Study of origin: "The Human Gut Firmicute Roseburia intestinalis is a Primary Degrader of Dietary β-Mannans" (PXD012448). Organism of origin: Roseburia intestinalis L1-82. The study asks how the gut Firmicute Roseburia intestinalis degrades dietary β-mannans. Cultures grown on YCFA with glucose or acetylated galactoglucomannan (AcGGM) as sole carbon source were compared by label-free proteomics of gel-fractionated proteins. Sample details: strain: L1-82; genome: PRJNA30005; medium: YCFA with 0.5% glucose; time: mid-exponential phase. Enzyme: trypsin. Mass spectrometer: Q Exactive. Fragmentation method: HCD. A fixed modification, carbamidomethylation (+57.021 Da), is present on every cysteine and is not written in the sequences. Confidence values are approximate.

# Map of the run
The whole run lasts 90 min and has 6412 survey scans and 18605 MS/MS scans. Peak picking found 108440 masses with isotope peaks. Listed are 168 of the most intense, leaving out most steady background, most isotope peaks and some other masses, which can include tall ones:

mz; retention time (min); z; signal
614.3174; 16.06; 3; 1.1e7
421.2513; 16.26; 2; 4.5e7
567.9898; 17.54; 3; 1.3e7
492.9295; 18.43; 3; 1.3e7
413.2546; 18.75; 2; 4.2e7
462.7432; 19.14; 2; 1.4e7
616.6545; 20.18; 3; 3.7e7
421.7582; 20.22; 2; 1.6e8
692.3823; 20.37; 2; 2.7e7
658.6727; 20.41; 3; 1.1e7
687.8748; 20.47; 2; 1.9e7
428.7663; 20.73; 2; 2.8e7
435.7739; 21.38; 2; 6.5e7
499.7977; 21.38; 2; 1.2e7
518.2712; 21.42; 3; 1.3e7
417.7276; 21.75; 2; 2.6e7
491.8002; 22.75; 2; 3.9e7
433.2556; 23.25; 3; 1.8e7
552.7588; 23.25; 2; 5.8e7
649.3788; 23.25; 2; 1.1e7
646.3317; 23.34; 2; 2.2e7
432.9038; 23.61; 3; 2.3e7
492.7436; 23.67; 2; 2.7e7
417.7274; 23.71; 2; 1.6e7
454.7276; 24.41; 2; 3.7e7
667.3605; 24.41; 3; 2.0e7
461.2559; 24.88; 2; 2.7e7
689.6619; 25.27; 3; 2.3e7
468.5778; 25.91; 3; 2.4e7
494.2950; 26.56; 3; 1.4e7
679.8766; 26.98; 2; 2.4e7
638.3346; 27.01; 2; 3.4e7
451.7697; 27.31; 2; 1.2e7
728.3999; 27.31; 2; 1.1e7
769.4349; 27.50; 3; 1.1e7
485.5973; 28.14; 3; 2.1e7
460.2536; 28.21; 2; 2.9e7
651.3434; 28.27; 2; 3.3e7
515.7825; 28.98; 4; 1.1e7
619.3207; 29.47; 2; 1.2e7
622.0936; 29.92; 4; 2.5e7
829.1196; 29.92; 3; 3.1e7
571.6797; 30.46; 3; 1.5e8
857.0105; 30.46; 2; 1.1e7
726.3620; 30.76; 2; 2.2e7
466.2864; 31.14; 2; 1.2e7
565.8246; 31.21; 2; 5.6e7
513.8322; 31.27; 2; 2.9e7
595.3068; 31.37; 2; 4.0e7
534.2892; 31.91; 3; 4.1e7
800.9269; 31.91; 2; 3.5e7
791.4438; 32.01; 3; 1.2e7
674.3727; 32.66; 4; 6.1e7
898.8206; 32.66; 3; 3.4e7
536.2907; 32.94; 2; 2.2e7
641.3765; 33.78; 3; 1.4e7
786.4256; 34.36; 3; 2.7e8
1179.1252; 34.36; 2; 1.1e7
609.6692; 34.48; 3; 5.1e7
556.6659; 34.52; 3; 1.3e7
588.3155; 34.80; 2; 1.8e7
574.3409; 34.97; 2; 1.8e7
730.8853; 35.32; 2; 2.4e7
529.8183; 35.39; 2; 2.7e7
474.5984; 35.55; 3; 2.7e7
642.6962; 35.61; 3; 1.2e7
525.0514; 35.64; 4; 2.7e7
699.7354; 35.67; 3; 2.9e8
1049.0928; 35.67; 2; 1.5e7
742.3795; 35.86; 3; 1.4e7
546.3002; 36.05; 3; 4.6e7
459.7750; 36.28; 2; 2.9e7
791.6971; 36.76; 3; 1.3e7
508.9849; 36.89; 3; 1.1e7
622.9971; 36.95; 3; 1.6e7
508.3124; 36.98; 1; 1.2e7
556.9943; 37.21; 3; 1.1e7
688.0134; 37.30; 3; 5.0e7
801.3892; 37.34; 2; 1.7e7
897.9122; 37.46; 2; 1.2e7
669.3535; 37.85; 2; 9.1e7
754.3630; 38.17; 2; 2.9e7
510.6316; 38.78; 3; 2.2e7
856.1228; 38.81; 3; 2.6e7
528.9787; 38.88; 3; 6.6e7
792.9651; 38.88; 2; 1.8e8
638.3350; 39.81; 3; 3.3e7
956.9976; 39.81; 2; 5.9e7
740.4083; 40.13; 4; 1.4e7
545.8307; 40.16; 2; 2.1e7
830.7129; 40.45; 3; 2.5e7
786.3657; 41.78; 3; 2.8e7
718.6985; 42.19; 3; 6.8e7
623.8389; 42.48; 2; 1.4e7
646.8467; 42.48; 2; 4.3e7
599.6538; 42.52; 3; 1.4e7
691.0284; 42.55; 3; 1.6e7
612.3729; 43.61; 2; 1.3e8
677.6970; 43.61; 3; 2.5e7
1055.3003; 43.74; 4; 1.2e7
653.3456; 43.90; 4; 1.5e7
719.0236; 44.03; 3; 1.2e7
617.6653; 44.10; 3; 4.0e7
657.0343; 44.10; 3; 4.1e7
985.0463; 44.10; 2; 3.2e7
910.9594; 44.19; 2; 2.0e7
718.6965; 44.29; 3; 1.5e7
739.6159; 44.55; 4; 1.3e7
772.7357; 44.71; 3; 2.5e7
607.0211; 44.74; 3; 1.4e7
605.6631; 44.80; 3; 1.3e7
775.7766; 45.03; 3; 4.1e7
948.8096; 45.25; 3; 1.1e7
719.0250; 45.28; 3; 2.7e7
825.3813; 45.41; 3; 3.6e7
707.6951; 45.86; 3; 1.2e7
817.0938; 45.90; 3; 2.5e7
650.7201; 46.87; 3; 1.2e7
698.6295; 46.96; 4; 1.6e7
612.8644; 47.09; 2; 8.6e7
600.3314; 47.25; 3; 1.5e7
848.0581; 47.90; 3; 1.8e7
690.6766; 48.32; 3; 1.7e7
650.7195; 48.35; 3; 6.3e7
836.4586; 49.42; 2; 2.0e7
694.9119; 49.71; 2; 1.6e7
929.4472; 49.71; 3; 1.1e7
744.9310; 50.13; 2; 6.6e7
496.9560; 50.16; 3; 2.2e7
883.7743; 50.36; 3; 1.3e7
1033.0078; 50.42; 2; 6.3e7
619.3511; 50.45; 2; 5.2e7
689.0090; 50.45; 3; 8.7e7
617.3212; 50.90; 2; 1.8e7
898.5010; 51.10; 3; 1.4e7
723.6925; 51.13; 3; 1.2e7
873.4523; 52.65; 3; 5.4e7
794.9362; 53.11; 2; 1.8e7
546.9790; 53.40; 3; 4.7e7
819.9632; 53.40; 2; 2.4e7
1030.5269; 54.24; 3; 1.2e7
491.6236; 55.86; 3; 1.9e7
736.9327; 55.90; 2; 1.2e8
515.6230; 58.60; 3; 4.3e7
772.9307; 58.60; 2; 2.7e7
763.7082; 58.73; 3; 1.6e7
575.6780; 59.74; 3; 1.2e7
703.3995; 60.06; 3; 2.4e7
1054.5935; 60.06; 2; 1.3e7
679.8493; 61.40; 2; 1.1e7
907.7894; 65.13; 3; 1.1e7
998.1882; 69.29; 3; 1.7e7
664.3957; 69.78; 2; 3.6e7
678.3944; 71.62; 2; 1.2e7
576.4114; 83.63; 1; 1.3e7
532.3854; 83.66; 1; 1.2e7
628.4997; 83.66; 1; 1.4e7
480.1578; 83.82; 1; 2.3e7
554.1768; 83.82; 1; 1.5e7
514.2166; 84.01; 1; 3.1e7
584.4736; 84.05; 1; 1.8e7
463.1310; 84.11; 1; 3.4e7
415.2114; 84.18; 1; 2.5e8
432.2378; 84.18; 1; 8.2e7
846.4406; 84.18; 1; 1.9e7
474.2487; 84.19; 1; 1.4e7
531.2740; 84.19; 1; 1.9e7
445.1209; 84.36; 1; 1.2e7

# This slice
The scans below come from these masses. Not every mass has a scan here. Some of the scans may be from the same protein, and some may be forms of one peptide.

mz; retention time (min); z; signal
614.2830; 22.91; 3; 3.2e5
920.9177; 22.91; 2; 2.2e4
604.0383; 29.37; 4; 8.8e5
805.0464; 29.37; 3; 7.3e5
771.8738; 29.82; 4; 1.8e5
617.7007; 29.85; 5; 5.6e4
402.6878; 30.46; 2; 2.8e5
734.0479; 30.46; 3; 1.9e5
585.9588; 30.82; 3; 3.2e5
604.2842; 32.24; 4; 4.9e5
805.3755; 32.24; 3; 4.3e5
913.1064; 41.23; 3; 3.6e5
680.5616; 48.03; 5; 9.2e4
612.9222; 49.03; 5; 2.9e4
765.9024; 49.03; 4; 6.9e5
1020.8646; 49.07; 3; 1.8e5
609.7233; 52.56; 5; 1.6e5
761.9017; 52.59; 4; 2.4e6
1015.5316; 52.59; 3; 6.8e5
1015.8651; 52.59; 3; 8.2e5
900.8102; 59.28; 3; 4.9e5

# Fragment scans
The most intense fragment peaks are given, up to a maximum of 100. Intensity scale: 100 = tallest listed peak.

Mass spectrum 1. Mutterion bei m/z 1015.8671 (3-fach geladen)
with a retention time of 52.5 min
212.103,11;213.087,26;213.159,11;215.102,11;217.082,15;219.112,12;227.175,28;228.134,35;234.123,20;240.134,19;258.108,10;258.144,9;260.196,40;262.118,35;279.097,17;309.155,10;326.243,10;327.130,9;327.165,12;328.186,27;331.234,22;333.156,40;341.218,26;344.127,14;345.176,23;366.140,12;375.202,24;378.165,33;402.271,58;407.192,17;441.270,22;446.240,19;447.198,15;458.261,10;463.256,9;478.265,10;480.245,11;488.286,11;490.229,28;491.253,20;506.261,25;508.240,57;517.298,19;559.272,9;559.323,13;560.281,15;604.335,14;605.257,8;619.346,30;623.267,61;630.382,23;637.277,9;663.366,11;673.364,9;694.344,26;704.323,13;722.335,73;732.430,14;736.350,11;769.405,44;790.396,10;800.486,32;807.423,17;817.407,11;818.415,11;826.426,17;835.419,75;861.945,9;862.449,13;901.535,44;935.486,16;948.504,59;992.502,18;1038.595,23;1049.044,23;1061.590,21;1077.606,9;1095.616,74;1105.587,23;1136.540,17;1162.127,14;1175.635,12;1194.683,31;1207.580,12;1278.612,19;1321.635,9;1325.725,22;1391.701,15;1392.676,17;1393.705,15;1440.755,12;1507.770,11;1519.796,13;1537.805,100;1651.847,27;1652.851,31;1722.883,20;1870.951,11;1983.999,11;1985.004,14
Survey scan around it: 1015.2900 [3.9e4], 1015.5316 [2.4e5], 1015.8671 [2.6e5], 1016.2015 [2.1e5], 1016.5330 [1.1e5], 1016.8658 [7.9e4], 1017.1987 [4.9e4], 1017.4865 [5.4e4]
What each peak is: 212.103: internal NP; 213.087: internal PD; 213.159: internal VI; 215.102: internal DV; 217.082: b2; 219.112: internal FA; 227.175: internal II; 228.134: internal IN; 234.123: internal NF-CO; 240.134: internal EK-H2O; 258.108: internal DAA; 258.144: internal EK; 260.196: y2; 262.118: internal NF; 279.097: internal YD; 326.243: internal VII; 327.130: internal NPD; 327.165: b3-H2O; 328.186: internal DVI; 331.234: y3; 333.156: internal NFA; 341.218: internal IIN; 344.127: internal PDM; 345.176: b3; 375.202: internal INF; 378.165: internal YDV; 402.271: y4; 407.192: internal KYD; 441.270: internal DVII; 446.240: internal INFA; 447.198: internal NFAN; 480.245: a4; 488.286: internal IINF; 490.229: b4-H2O; 491.253: internal YDVI; 506.261: internal KYDV; 508.240: b4; 517.298: y5; 605.257: b5-H2O; 623.267: b5; 630.382: y6; 637.277: internal PDMVGH; 663.366: y13++; 694.344: a6; 704.323: b6-H2O; 722.335: b6; 769.405: y15++; 800.486: y8; 807.423: a7; 817.407: b7-H2O; 818.415: b7-H2O M+1; 826.426: y16++; 835.419: b7; 861.945: y17++; 862.449: y17++ M+1; 901.535: y9; 935.486: y18++; 948.504: b8; 992.502: y19++; 1038.595: y10; 1049.044: y20++; 1061.590: b9; 1077.606: y11-H2O; 1095.616: y11; 1105.587: y21++; 1162.127: y22++; 1175.635: b10; 1194.683: y12; 1325.725: y13; 1440.755: y14; 1507.770: b13; 1519.796: y15-H2O; 1537.805: y15; 1651.847: y16; 1652.851: y16 M+1; 1722.883: y17; 1983.999: y19; 1985.004: y19 M+1
Leading candidate: SEKYDVIIINFANPDMVGHTGILDAAIK selected as M+1 (confidence 99%)

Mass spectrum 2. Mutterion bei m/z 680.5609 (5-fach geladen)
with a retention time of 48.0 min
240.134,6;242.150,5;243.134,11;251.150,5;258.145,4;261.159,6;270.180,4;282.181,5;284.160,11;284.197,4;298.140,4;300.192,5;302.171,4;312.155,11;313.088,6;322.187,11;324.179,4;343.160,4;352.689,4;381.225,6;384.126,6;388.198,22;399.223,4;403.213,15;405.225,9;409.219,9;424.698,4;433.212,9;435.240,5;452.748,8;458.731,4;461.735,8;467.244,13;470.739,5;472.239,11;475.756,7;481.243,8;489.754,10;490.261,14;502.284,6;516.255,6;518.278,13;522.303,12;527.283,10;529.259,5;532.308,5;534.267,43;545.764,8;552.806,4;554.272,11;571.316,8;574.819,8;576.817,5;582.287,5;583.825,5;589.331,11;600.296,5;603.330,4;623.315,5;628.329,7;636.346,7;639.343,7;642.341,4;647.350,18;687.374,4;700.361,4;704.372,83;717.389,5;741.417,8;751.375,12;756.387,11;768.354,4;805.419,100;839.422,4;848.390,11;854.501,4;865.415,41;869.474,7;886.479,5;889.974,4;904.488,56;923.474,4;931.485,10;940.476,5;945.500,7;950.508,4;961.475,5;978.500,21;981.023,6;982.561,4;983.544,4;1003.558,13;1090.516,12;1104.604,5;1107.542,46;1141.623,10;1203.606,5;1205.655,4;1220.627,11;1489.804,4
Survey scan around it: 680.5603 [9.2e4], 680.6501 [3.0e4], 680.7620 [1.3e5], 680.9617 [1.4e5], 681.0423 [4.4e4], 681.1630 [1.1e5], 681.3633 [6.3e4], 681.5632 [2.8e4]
What each peak is: none made
Leading candidate: unknown

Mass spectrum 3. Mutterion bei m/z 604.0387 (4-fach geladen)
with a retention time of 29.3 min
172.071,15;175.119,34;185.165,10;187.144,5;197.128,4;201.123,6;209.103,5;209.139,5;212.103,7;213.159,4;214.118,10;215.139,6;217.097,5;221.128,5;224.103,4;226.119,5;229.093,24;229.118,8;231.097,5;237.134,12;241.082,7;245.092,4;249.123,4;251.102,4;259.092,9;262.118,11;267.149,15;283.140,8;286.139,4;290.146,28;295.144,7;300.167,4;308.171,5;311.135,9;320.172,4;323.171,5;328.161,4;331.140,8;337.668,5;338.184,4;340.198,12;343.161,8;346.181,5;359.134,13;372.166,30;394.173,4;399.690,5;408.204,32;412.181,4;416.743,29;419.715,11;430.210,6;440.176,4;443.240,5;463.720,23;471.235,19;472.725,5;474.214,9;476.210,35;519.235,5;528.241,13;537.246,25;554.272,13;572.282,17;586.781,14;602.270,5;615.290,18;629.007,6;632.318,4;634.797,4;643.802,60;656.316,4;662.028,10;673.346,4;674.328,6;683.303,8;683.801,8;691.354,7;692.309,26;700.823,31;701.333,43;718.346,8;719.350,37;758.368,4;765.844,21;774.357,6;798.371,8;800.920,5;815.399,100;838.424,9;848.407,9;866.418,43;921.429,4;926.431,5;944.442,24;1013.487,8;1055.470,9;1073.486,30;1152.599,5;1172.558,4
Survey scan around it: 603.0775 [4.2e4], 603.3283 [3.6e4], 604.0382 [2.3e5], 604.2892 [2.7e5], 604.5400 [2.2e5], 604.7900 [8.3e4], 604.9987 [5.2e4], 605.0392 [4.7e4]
What each peak is: 172.071: internal NG; 175.119: y1; 201.123: internal VT; 209.103: internal AH; 209.139: internal HV-CO; 212.103: internal PN; 214.118: internal GGV; 217.097: b2-H2O; 221.128: internal TF-CO; 229.093: internal NGG; 229.118: internal VE; 231.097: internal EE-CO; 237.134: internal HV; 241.082: internal EE-H2O; 249.123: internal TF; 259.092: internal EE; 262.118: internal FN; 267.149: internal FF-CO; 286.139: internal GVE; 290.146: y2; 295.144: internal FF; 300.167: internal NKG; 308.171: internal AHV; 320.172: internal HVT-H2O; 328.161: internal NGGV; 338.184: internal HVT; 340.198: internal PNK; 343.161: internal GGVE; 372.166: b3; 399.690: y7-NH3++; 408.204: y7++; 443.240: a4; 463.720: y8-H2O++; 471.235: b4; 472.725: y8++; 476.210: y4; 528.241: y9-H2O++; 537.246: y9++; 554.272: b5-H2O; 572.282: b5; 586.781: y10++; 615.290: y11++; 634.797: y12-H2O++; 643.802: y12++; 691.354: a6; 692.309: y13-NH3++; 700.823: y13++; 701.333: b6-H2O; 718.346: y6; 719.350: b6; 765.844: y14-NH3++; 774.357: y14++; 798.371: y7-NH3; 815.399: y7; 838.424: a7; 866.418: b7; 921.429: y16++; 926.431: y8-H2O; 944.442: y8; 1013.487: b8; 1055.470: y9-H2O; 1073.486: y9; 1172.558: y10
Leading candidate: YAHVTFFFNGGVEEPNKGEDR (confidence 99%)

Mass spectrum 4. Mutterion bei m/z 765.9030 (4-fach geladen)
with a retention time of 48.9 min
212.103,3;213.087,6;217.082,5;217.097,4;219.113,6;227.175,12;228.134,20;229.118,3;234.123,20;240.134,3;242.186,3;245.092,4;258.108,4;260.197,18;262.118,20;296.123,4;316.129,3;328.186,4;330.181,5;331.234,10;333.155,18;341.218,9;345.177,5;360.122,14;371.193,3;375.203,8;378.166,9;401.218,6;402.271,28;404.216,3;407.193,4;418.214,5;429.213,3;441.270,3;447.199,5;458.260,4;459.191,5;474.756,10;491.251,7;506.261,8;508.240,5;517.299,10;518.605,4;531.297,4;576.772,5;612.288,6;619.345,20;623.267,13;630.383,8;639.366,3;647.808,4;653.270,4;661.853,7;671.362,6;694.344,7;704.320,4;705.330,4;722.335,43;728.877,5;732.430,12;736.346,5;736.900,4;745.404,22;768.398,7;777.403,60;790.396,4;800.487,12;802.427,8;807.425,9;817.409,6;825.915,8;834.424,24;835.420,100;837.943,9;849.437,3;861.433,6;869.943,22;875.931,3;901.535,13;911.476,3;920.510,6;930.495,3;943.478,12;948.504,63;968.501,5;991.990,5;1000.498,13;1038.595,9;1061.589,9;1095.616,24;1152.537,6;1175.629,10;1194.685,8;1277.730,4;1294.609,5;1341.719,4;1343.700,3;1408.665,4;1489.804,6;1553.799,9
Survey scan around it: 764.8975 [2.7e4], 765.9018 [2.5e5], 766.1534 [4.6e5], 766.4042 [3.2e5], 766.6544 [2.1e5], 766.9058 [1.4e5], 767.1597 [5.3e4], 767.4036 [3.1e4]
What each peak is: 212.103: internal NP; 213.087: internal PD; 217.082: b2; 219.113: internal FA; 227.175: internal II; 228.134: internal IN; 229.118: internal LD; 234.123: internal NF-CO; 242.186: y2-H2O; 258.108: internal DAA; 260.197: y2; 262.118: internal NF; 328.186: internal DVI; 331.234: y3; 333.155: internal NFA; 341.218: internal IIN; 345.177: b3; 360.122: internal PDM[Oxidation]; 371.193: internal LDAA; 375.203: internal INF; 378.166: internal YDV; 402.271: y4; 407.193: internal KYD; 418.214: b7++; 441.270: internal DVII; 447.199: internal NFAN; 459.191: internal PDM[Oxidation]V; 474.756: b8++; 491.251: internal YDVI; 506.261: internal KYDV; 508.240: b4; 517.299: y5; 518.605: y15+++; 531.297: b9++; 623.267: b5; 630.383: y6; 639.366: y13-CH4SO++; 653.270: internal PDM[Oxidation]VGH; 661.853: b11++; 671.362: y13++; 694.344: a6; 704.320: b6-H2O; 722.335: b6; 728.877: y14++; 745.404: y15-CH4SO++; 768.398: y15-H2O++; 777.403: y15++; 800.487: y8; 802.427: y16-CH4SO++; 807.425: a7; 817.409: b7-H2O; 825.915: y16-NH3++; 834.424: y16++; 835.420: b7; 837.943: y17-CH4SO++; 861.433: y17-NH3++; 869.943: y17++; 901.535: y9; 911.476: y18-CH4SO++; 920.510: a8; 930.495: b8-H2O; 943.478: y18++; 948.504: b8; 968.501: y19-CH4SO++; 991.990: y19-NH3++; 1000.498: y19++; 1038.595: y10; 1061.589: b9; 1095.616: y11; 1175.629: b10; 1194.685: y12; 1341.719: y13; 1489.804: y15-CH4SO; 1553.799: y15
Leading candidate: SEKYDVIIINFANPDM[Oxidation]VGHTGILDAAIK (confidence 99%)

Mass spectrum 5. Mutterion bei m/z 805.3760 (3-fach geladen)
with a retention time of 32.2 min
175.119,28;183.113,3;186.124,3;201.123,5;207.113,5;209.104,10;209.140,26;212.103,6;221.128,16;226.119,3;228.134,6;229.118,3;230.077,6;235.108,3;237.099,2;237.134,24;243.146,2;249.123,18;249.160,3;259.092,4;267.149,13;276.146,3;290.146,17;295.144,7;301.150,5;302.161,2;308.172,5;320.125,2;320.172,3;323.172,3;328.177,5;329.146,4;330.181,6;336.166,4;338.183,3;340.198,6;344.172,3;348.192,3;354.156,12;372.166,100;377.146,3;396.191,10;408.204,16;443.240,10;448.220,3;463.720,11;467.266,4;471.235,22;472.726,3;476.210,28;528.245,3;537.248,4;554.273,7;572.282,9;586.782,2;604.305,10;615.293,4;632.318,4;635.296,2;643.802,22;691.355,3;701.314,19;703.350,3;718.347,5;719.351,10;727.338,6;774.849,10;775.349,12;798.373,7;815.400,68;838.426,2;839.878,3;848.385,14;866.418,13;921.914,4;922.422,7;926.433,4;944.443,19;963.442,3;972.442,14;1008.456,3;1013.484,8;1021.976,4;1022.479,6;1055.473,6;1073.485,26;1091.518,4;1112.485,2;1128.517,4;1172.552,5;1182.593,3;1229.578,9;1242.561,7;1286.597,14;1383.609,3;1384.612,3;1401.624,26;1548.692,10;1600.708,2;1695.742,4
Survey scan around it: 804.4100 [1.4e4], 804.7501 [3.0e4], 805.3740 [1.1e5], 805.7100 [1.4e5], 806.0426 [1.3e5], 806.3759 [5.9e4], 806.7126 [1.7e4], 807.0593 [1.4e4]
Against scan 3, the neutral mass is about 0.98 Da heavier. The peaks in common include that scan's y8, y8++, y9, y9++, y10, y10++, y11++ and y12++. Shifted by that mass, divided by the ion's charge: that scan's y13++ to 701.314, y14++ to 774.849, y16++ to 921.914.
What each peak is: 175.119: y1; 183.113: internal VT-H2O; 186.124: internal KG; 201.123: internal VT; 207.113: a2; 209.104: internal AH; 209.140: internal HV-CO; 212.103: internal PN; 221.128: internal TF-CO; 229.118: internal VE; 230.077: internal N[Deamidated]GG; 235.108: b2; 237.134: internal HV; 243.146: internal NK; 249.123: internal TF; 259.092: internal EE; 267.149: internal FF-CO; 290.146: y2; 295.144: internal FF; 308.172: internal AHV; 320.125: internal FN[Deamidated]G; 320.172: internal HVT-H2O; 329.146: internal N[Deamidated]GGV; 330.181: internal VTF-H2O; 338.183: internal HVT; 340.198: internal PNK; 344.172: a3; 348.192: internal VTF; 354.156: b3-H2O; 372.166: b3; 377.146: internal FN[Deamidated]GG; 396.191: internal TFF; 408.204: y7++; 443.240: a4; 463.720: y8-H2O++; 471.235: b4; 472.726: y8++; 476.210: y4; 528.245: y9-H2O++; 537.248: y9++; 554.273: b5-H2O; 572.282: b5; 586.782: y10++; 604.305: y5; 615.293: y11++; 643.802: y12++; 691.355: a6; 701.314: y13++; 718.347: y6; 719.351: b6; 727.338: y19+++; 774.849: y14++; 775.349: y14++ M+1; 798.373: y7-NH3; 815.400: y7; 838.426: a7; 839.878: b15-H2O++; 848.385: y15++; 866.418: b7; 921.914: y16++; 922.422: y16++ M+1; 926.433: y8-H2O; 944.443: y8; 963.442: y17-H2O++; 972.442: y17++; 1013.484: b8; 1021.976: y18++; 1022.479: y18++ M+1; 1055.473: y9-H2O; 1073.485: y9; 1128.517: b9; 1172.552: y10; 1229.578: y11; 1242.561: b11; 1286.597: y12; 1383.609: y13-H2O; 1384.612: y13-H2O M+1; 1401.624: y13; 1548.692: y14
Leading candidate: YAHVTFFFN[Deamidated]GGVEEPNKGEDR (confidence 99%)

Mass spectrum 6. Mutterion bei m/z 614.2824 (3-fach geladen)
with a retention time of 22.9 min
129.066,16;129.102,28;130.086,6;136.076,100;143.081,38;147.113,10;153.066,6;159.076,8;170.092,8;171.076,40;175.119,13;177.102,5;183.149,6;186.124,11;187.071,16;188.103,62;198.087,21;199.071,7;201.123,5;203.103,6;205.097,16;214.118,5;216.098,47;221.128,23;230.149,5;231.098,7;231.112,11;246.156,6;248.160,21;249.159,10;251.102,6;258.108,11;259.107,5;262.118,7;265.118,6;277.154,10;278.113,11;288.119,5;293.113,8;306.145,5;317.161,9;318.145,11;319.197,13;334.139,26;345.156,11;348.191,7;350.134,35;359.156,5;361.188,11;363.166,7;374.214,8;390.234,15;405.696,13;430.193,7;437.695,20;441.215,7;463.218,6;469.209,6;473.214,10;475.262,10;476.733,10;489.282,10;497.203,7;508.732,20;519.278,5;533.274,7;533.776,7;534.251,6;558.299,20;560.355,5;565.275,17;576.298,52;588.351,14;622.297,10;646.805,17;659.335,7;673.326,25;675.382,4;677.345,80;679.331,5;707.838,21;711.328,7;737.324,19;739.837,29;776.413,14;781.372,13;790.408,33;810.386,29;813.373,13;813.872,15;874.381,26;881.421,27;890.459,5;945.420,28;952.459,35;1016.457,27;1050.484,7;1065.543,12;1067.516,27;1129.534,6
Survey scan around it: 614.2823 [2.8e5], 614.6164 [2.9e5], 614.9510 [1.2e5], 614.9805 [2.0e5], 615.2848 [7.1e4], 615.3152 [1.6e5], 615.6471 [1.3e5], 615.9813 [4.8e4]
What each peak is: 136.076: Y immonium; 175.119: y1; 188.103: a2; 198.087: b2-H2O; 199.071: b2-NH3; 216.098: b2; 246.156: y2; 306.145: internal TFG; 334.139: internal FGE; 345.156: b3-H2O; 348.191: internal YLA; 350.134: internal GEY; 363.166: b3; 374.214: y3; 405.696: y7-CH4SO++; 437.695: y7++; 441.215: y8-CH4SO++; 463.218: internal GEYL; 473.214: y8++; 475.262: y4; 476.733: y9-CH4SO++; 497.203: internal FGEY; 508.732: y9++; 533.274: y10-CH4SO++; 533.776: y10-CH4SO++ M+1; 558.299: y5-CH4SO; 565.275: y10++; 622.297: y5; 646.805: y11++; 673.326: y6-CH4SO; 679.331: y12-CH4SO++; 707.838: y13-CH4SO++; 711.328: y12++; 737.324: y6; 739.837: y13++; 781.372: y14-CH4SO++; 810.386: y7-CH4SO; 813.373: y14++; 813.872: y14++ M+1; 874.381: y7; 881.421: y8-CH4SO; 945.420: y8; 952.459: y9-CH4SO; 1016.457: y9; 1065.543: y10-CH4SO; 1129.534: y10
Leading candidate: NTFGEYLAAHDM[Oxidation]TQAR (confidence 99%)
Probable co-eluting peptide: KVNFVSDYNVTGEAATK/3 at m/z 614.98, with 147.113: y1; 248.160: y2; 319.197: y3; 390.234: y4; 489.282: b4; 519.278: y5; 576.298: y6; 588.351: b5; 675.382: b6; 677.345: y7; 776.413: y8; 790.408: b7; 890.459: y9; 1067.516: b9

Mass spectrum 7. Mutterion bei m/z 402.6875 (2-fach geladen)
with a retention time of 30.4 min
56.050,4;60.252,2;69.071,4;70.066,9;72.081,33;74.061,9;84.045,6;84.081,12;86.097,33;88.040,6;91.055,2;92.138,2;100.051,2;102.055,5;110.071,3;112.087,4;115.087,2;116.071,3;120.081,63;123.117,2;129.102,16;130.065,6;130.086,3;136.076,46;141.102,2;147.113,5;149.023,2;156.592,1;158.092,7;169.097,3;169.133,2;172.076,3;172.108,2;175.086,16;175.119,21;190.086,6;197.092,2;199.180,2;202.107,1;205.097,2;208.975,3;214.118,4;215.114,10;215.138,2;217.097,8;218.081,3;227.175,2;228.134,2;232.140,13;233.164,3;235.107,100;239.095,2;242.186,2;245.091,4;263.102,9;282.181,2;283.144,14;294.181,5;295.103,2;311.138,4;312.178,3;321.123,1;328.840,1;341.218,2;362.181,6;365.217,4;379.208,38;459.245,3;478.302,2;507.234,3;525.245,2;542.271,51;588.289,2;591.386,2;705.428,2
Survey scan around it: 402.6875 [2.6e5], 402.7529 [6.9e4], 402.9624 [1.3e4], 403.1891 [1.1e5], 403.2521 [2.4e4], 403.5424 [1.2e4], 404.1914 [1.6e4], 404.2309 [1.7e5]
What each peak is: none made
Leading candidate: unassigned

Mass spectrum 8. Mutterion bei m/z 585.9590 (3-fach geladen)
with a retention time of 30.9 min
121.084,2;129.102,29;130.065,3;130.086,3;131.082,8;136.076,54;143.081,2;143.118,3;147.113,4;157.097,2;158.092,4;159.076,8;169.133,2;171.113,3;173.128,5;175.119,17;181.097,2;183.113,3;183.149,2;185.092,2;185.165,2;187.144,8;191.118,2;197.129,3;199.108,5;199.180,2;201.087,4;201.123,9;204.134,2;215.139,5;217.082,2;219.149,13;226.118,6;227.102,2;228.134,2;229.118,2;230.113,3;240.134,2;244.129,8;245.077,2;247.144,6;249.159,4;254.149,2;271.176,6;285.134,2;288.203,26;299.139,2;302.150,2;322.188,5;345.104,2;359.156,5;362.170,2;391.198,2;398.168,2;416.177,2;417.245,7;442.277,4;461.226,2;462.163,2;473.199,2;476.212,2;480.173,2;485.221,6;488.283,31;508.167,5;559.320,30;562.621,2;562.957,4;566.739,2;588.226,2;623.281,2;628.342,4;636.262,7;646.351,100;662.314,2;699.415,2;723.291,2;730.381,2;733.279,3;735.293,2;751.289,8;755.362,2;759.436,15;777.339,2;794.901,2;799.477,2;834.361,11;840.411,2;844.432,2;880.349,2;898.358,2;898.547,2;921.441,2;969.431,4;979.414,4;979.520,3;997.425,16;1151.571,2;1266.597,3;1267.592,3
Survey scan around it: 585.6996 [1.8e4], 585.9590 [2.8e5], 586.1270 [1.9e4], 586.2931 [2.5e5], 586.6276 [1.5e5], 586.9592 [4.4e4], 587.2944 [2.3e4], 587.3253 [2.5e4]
What each peak is: none made
Leading candidate: not identified

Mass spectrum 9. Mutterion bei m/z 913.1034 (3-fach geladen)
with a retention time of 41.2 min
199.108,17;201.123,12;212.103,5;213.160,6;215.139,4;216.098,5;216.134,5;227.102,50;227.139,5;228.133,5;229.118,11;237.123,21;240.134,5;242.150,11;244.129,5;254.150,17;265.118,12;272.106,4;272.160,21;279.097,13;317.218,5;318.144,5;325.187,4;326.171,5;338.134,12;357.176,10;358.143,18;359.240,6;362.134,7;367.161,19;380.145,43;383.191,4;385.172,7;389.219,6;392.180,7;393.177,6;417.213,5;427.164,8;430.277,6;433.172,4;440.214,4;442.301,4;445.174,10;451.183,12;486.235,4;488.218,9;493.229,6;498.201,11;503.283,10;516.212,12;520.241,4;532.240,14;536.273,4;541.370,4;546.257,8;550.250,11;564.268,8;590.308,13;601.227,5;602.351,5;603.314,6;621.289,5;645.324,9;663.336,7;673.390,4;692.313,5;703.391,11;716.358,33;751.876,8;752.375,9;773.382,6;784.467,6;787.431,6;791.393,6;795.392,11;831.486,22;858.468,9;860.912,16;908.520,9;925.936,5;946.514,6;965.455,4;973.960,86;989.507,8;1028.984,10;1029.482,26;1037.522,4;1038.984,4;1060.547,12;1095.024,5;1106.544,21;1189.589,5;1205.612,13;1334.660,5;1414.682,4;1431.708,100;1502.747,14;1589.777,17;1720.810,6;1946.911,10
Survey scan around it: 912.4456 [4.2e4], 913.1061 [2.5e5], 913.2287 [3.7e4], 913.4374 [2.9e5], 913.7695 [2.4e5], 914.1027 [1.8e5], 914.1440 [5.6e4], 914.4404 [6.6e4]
What each peak is: 199.108: internal PE-CO; 201.123: internal DL-CO; 216.134: internal DK-CO; 227.102: internal PE; 229.118: internal DL; 237.123: internal TY-CO; 242.150: internal LQ; 244.129: internal DK; 254.150: b3-H2O; 265.118: internal TY; 272.160: b3; 279.097: internal YD; 326.171: internal PEV; 357.176: internal DLQ; 358.143: internal PEM; 359.240: y3; 362.134: internal TYD-H2O; 380.145: internal TYD; 385.172: internal SAPE; 392.180: internal YDL; 417.213: b4-H2O; 430.277: y4; 445.174: internal PEMS; 451.183: internal ATYD; 493.229: internal TYDL; 516.212: internal PEMSA; 520.241: internal YDLQ; 532.240: b5-H2O; 550.250: b5; 590.308: y5; 601.227: internal PEVCD; 603.314: y10++; 645.324: b6-H2O; 663.336: b6; 703.391: y6; 716.358: y12++; 751.876: y13++; 752.375: y13++ M+1; 773.382: b7-H2O; 791.393: b7; 795.392: y14++; 831.486: y7; 860.912: y15++; 946.514: y8; 965.455: y17-NH3++; 973.960: y17++; 1028.984: y18-H2O++; 1029.482: y18-NH3++; 1106.544: y9; 1205.612: y10; 1334.660: y11; 1414.682: y12-NH3; 1431.708: y12; 1502.747: y13; 1589.777: y14; 1720.810: y15; 1946.911: y17
Leading candidate: VATYDLQPEMSAPEVCDKLCAAIR (confidence 99%)

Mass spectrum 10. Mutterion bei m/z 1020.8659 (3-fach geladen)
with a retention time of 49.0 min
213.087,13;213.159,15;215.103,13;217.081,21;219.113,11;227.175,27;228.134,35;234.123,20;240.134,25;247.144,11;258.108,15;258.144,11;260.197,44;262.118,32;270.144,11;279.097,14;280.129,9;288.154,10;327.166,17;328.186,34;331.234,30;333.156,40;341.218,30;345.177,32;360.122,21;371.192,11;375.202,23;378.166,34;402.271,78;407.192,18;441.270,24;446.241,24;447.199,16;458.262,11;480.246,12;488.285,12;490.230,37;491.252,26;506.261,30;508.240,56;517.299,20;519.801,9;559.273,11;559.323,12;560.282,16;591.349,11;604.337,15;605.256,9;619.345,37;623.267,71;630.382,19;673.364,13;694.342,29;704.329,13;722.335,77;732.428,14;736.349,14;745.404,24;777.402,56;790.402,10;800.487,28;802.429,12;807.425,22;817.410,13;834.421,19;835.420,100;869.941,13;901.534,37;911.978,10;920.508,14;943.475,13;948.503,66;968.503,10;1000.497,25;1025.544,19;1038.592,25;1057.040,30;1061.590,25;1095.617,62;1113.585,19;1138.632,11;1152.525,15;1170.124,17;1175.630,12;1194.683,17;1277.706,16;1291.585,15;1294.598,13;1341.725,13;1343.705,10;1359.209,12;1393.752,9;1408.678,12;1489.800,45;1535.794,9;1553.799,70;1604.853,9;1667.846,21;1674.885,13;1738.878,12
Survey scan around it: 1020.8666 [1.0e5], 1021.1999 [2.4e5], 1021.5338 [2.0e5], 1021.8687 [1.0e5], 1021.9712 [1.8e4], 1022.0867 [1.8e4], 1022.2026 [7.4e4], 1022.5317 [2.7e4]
The same neutral mass as scan 4, in a different charge state and at about the same time. Recurring here: that scan's y12, y13, y15, y15++, y16++, y17++, y18++ and y19++.
What each peak is: 213.087: internal PD; 213.159: internal VI; 215.103: internal DV; 217.081: b2; 219.113: internal FA; 227.175: internal II; 228.134: internal IN; 234.123: internal NF-CO; 240.134: internal EK-H2O; 258.108: internal DAA; 258.144: internal EK; 260.197: y2; 262.118: internal NF; 279.097: internal YD; 327.166: b3-H2O; 328.186: internal DVI; 331.234: y3; 333.156: internal NFA; 341.218: internal IIN; 345.177: b3; 360.122: internal PDM[Oxidation]; 371.192: internal LDAA; 375.202: internal INF; 378.166: internal YDV; 402.271: y4; 407.192: internal KYD; 441.270: internal DVII; 446.241: internal INFA; 447.199: internal NFAN; 480.246: a4; 488.285: internal IINF; 490.230: b4-H2O; 491.252: internal YDVI; 506.261: internal KYDV; 508.240: b4; 517.299: y5; 519.801: y10++; 605.256: b5-H2O; 623.267: b5; 630.382: y6; 694.342: a6; 704.329: b6-H2O; 722.335: b6; 745.404: y15-CH4SO++; 777.402: y15++; 800.487: y8; 802.429: y16-CH4SO++; 807.425: a7; 817.410: b7-H2O; 834.421: y16++; 835.420: b7; 869.941: y17++; 901.534: y9; 920.508: a8; 943.475: y18++; 948.503: b8; 968.503: y19-CH4SO++; 1000.497: y19++; 1038.592: y10; 1057.040: y20++; 1061.590: b9; 1095.617: y11; 1113.585: y21++; 1170.124: y22++; 1175.630: b10; 1194.683: y12; 1341.725: y13; 1489.800: y15-CH4SO; 1535.794: y15-H2O; 1553.799: y15; 1667.846: y16; 1674.885: y17-CH4SO; 1738.878: y17
Leading candidate: SEKYDVIIINFANPDM[Oxidation]VGHTGILDAAIK (confidence 99%)

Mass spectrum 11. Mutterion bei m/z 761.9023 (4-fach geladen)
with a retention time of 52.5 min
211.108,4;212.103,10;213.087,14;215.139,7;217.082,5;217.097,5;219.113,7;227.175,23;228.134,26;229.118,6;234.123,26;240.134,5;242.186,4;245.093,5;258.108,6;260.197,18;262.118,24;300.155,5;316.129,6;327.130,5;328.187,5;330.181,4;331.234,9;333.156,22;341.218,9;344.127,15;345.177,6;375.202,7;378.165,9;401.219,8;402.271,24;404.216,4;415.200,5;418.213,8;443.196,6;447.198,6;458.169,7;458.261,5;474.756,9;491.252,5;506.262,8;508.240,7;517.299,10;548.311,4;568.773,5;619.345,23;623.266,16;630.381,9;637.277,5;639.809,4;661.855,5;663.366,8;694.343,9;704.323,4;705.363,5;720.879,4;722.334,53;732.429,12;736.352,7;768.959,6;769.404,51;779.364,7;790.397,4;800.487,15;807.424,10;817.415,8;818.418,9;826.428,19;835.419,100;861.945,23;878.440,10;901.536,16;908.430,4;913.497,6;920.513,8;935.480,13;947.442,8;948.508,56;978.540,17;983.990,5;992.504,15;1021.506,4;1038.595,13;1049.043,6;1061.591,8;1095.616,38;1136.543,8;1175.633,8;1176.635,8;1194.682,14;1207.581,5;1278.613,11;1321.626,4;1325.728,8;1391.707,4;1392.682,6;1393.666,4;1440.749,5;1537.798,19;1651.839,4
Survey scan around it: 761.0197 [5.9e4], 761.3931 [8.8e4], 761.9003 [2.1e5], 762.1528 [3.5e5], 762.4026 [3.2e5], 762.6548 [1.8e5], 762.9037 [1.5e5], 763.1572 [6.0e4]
Compared with scan 10, the neutral mass is about 16.00 Da lighter. Shared peaks include that scan's y4, y5, y6, y8, y9, y10, y11 and y12. Moved by the same mass, divided by the ion's charge: that scan's y13 to 1325.728, y15 to 1537.798, y15++ to 769.404, y16 to 1651.839, y16++ to 826.428.
What each peak is: 212.103: internal NP; 213.087: internal PD; 217.082: b2; 219.113: internal FA; 227.175: internal II; 228.134: internal IN; 229.118: internal LD; 234.123: internal NF-CO; 242.186: y2-H2O; 258.108: internal DAA; 260.197: y2; 262.118: internal NF; 300.155: internal LDA; 327.130: internal NPD; 328.187: internal DVI; 331.234: y3; 333.156: internal NFA; 341.218: internal IIN; 344.127: internal PDM; 345.177: b3; 375.202: internal INF; 378.165: internal YDV; 402.271: y4; 418.213: b7++; 443.196: internal PDMV; 447.198: internal NFAN; 458.169: internal NPDM; 474.756: b8++; 491.252: internal YDVI; 506.262: internal KYDV; 508.240: b4; 517.299: y5; 548.311: y11++; 623.266: b5; 630.381: y6; 637.277: internal PDMVGH; 661.855: b11++; 663.366: y13++; 694.343: a6; 704.323: b6-H2O; 720.879: y14++; 722.334: b6; 769.404: y15++; 800.487: y8; 807.424: a7; 817.415: b7-H2O; 826.428: y16++; 835.419: b7; 861.945: y17++; 901.536: y9; 920.513: a8; 935.480: y18++; 948.508: b8; 983.990: y19-NH3++; 992.504: y19++; 1038.595: y10; 1049.043: y20++; 1061.591: b9; 1095.616: y11; 1175.633: b10; 1176.635: b10 M+1; 1194.682: y12; 1325.728: y13; 1440.749: y14; 1537.798: y15; 1651.839: y16
Leading candidate: SEKYDVIIINFANPDMVGHTGILDAAIK (confidence 99%)

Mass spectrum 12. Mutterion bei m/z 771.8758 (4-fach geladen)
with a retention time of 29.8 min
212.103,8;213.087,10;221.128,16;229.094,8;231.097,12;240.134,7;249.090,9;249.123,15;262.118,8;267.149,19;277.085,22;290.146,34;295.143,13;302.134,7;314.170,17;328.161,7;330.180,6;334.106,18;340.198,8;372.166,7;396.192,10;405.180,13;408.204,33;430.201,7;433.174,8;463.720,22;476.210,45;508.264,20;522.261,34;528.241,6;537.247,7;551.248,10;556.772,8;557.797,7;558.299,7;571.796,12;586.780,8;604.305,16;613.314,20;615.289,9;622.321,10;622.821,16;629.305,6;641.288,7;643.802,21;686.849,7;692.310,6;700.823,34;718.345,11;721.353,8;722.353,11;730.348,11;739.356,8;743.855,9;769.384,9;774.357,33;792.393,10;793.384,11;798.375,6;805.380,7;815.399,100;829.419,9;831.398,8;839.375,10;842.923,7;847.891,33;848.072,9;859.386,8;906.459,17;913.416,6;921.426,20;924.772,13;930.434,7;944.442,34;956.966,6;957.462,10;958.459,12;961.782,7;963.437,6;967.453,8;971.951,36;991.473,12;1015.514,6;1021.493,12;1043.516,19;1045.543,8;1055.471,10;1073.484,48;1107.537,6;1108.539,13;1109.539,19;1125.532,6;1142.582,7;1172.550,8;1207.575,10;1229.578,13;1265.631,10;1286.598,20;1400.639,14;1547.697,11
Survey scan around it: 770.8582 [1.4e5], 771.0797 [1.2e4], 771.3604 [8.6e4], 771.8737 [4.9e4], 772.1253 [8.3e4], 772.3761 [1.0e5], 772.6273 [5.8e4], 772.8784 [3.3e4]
Relative to scan 3, this peptide measures about 671.35 Da heavier. The peaks in common include that scan's y9++, y10, y10++, y11++, y12++, y13++, y14++ and y16++. Moved by the same mass: scan 3's b3 to 1043.516 (b9 here), b4 to 1142.582 (b10 here).
What each peak is: 212.103: internal PN; 213.087: internal ET-H2O; 221.128: internal TF-CO; 229.094: internal NGG; 231.097: internal ET; 249.123: internal TF; 262.118: internal FN; 267.149: internal FF-CO; 290.146: y2; 295.143: internal FF; 302.134: internal AET; 314.170: b3; 328.161: internal NGGV; 340.198: internal PNK; 372.166: internal YAH; 396.192: internal TFF; 408.204: y7++; 463.720: y8-H2O++; 476.210: y4; 522.261: b9++; 528.241: y9-H2O++; 537.247: y9++; 571.796: b10++; 586.780: y10++; 604.305: y5; 613.314: b11-H2O++; 615.289: y11++; 622.321: b11++; 641.288: internal PNKGED; 643.802: y12++; 686.849: b12-H2O++; 692.310: y13-NH3++; 700.823: y13++; 718.345: y6; 769.384: b13++; 774.357: y14++; 798.375: y7-NH3; 815.399: y7; 839.375: y15-NH3++; 842.923: b14++; 847.891: y15++; 906.459: b8; 921.426: y16++; 944.442: y8; 956.966: b17++; 957.462: b17++ M+1; 963.437: y17-NH3++; 967.453: y25+++; 971.951: y17++; 1015.514: a9; 1021.493: y18++; 1043.516: b9; 1055.471: y9-H2O; 1073.484: y9; 1125.532: y20++; 1142.582: b10; 1172.550: y10; 1229.578: y11; 1286.598: y12; 1400.639: y13; 1547.697: y14
Leading candidate: IAETEKYAHVTFFFNGGVEEPNKGEDR (confidence 99%)
Probable co-eluting peptide: M[Oxidation]EGVSDIAGIDAAM[Oxidation]K/2 at m/z 770.36, with 277.085: b2; 334.106: b3; 433.174: b4; 551.248: y5; 721.353: y7; 792.393: y8; 1107.537: y11

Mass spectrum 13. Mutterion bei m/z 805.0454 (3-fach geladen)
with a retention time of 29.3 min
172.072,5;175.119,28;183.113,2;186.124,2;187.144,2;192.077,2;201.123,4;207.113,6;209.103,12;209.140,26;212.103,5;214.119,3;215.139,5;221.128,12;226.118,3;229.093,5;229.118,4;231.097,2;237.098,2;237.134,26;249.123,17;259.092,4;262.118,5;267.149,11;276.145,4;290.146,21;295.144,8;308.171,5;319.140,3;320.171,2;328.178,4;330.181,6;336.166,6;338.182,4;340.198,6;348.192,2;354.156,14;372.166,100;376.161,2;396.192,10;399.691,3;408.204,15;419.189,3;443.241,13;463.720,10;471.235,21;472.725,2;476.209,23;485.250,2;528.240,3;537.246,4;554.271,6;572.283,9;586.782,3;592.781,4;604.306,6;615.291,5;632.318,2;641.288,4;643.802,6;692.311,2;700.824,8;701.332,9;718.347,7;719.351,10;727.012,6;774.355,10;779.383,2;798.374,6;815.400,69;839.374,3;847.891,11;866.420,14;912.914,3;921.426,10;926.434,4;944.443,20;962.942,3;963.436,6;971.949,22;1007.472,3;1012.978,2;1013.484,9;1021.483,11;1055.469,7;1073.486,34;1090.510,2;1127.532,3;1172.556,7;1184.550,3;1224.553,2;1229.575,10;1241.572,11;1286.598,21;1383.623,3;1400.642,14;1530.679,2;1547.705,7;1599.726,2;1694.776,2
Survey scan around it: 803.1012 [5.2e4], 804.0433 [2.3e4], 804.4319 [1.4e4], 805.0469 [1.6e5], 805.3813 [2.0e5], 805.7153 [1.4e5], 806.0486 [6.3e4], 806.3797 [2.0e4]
The same neutral mass as scan 3, in a different charge state and at about the same time. Recurring here: that scan's y9++, y10, y10++, y11++, y12++, y13++, y14++ and y16++.
What each peak is: 172.072: internal NG; 175.119: y1; 183.113: internal VT-H2O; 186.124: internal KG; 201.123: internal VT; 207.113: a2; 209.103: internal AH; 209.140: internal HV-CO; 212.103: internal PN; 214.119: internal GGV; 221.128: internal TF-CO; 229.093: internal NGG; 229.118: internal VE; 231.097: internal EE-CO; 237.134: internal HV; 249.123: internal TF; 259.092: internal EE; 262.118: internal FN; 267.149: internal FF-CO; 290.146: y2; 295.144: internal FF; 308.171: internal AHV; 319.140: internal FNG; 320.171: internal HVT-H2O; 330.181: internal VTF-H2O; 338.182: internal HVT; 340.198: internal PNK; 348.192: internal VTF; 354.156: b3-H2O; 372.166: b3; 376.161: internal FNGG; 396.192: internal TFF; 399.691: y7-NH3++; 408.204: y7++; 419.189: y3; 443.241: a4; 463.720: y8-H2O++; 471.235: b4; 472.725: y8++; 476.209: y4; 485.250: internal HVTF; 528.240: y9-H2O++; 537.246: y9++; 554.271: b5-H2O; 572.283: b5; 586.782: y10++; 592.781: b10++; 604.306: y5; 615.291: y11++; 641.288: internal PNKGED; 643.802: y12++; 692.311: y13-NH3++; 700.824: y13++; 718.347: y6; 719.351: b6; 727.012: y19+++; 774.355: y14++; 798.374: y7-NH3; 815.400: y7; 847.891: y15++; 866.420: b7; 912.914: y16-NH3++; 921.426: y16++; 926.434: y8-H2O; 944.443: y8; 962.942: y17-H2O++; 963.436: y17-NH3++; 971.949: y17++; 1012.978: y18-NH3++; 1013.484: b8; 1021.483: y18++; 1055.469: y9-H2O; 1073.486: y9; 1127.532: b9; 1172.556: y10; 1184.550: b10; 1224.553: b11-NH3; 1229.575: y11; 1241.572: b11; 1286.598: y12; 1383.623: y13-NH3; 1400.642: y13; 1530.679: y14-NH3; 1547.705: y14; 1694.776: y15
Leading candidate: YAHVTFFFNGGVEEPNKGEDR (confidence 99%)

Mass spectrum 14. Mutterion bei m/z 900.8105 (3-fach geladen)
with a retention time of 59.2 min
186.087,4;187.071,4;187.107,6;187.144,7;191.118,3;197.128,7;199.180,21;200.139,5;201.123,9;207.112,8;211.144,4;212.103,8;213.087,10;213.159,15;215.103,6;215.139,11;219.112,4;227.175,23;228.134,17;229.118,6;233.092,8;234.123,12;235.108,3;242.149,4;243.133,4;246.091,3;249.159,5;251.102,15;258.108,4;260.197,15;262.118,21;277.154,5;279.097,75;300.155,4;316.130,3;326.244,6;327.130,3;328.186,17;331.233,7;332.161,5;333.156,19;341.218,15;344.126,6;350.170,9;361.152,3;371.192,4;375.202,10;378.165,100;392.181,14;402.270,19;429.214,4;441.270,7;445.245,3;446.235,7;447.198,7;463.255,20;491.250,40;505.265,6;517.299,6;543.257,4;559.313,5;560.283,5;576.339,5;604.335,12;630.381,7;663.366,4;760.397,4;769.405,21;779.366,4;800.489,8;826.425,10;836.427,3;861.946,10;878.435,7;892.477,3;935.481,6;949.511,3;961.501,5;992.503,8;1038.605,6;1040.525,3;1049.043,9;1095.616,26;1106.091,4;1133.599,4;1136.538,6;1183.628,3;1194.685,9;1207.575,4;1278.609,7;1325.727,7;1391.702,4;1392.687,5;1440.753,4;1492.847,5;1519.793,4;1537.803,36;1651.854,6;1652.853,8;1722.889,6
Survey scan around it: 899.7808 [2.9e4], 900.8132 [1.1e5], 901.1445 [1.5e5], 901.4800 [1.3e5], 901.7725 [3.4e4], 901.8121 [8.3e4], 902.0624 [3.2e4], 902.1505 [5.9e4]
Relative to scan 11, this peptide measures about 344.17 Da lighter. Recurring here: that scan's y15, y15++, y16, y16++, y17++, y18++, y19++ and y20++. Shifted by that mass: scan 11's b5 to 279.097 (b2 here), b6 to 378.165 (b3 here), b7 to 491.250 (b4 here), b8 to 604.335 (b5 here).
What each peak is: 186.087: internal AN; 187.071: internal DA; 187.107: internal DV-CO; 191.118: internal FA-CO; 199.180: internal II-CO; 200.139: internal IN-CO; 201.123: internal LD-CO; 212.103: internal NP; 213.087: internal PD; 213.159: internal VI; 215.103: internal DV; 219.112: internal FA; 227.175: internal II; 228.134: internal IN; 229.118: internal LD; 234.123: internal NF-CO; 251.102: a2; 258.108: internal DAA; 260.197: y2; 262.118: internal NF; 279.097: b2; 300.155: internal LDA; 326.244: internal VII; 327.130: internal NPD; 328.186: internal DVI; 331.233: y3; 333.156: internal NFA; 341.218: internal IIN; 344.126: internal PDM; 350.170: a3; 371.192: internal LDAA; 375.202: internal INF; 378.165: b3; 402.270: y4; 441.270: internal DVII; 447.198: internal NFAN; 463.255: a4; 491.250: b4; 517.299: y5; 576.339: a5; 604.335: b5; 630.381: y6; 663.366: y13++; 760.397: y15-H2O++; 769.405: y15++; 800.489: y8; 826.425: y16++; 861.946: y17++; 935.481: y18++; 961.501: b8-NH3; 992.503: y19++; 1040.525: y20-NH3++; 1049.043: y20++; 1095.616: y11; 1194.685: y12; 1325.727: y13; 1440.753: y14; 1519.793: y15-H2O; 1537.803: y15; 1651.854: y16; 1652.853: y16 M+1; 1722.889: y17
Leading candidate: YDVIIINFANPDMVGHTGILDAAIK (confidence 99%)

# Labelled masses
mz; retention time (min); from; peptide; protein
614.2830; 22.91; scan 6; NTFGEYLAAHDM[Oxidation]TQAR; gpmI
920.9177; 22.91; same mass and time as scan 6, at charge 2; NTFGEYLAAHDM[Oxidation]TQAR; gpmI
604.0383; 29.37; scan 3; YAHVTFFFNGGVEEPNKGEDR; gpmI
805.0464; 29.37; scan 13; YAHVTFFFNGGVEEPNKGEDR; gpmI
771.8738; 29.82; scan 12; IAETEKYAHVTFFFNGGVEEPNKGEDR; gpmI
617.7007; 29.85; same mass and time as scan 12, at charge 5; IAETEKYAHVTFFFNGGVEEPNKGEDR; gpmI
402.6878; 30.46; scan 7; no label; -
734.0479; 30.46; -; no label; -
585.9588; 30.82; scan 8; no label; -
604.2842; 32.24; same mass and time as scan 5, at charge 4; YAHVTFFFN[Deamidated]GGVEEPNKGEDR; gpmI
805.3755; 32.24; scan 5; YAHVTFFFN[Deamidated]GGVEEPNKGEDR; gpmI
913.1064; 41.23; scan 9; VATYDLQPEMSAPEVCDKLCAAIR; gpmI
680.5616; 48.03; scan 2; no label; -
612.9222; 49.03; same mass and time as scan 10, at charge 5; SEKYDVIIINFANPDM[Oxidation]VGHTGILDAAIK; gpmI
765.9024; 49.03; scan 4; SEKYDVIIINFANPDM[Oxidation]VGHTGILDAAIK; gpmI
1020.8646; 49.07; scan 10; SEKYDVIIINFANPDM[Oxidation]VGHTGILDAAIK; gpmI
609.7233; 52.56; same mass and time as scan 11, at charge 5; SEKYDVIIINFANPDMVGHTGILDAAIK; gpmI
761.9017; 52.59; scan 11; SEKYDVIIINFANPDMVGHTGILDAAIK; gpmI
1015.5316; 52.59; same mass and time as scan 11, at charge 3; SEKYDVIIINFANPDMVGHTGILDAAIK; gpmI
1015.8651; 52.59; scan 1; SEKYDVIIINFANPDMVGHTGILDAAIK selected as M+1; gpmI
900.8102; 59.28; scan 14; YDVIIINFANPDMVGHTGILDAAIK; gpmI

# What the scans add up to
- Scans 1, 3, 4, 5, 6, 9, 10, 11, 12, 13 and 14: 6 peptides of 2,3-bisphosphoglycerate-independent phosphoglycerate mutase (gpmI, C7GDM9). These scans cover residues 313-355 and 363-414 of its 513 residues.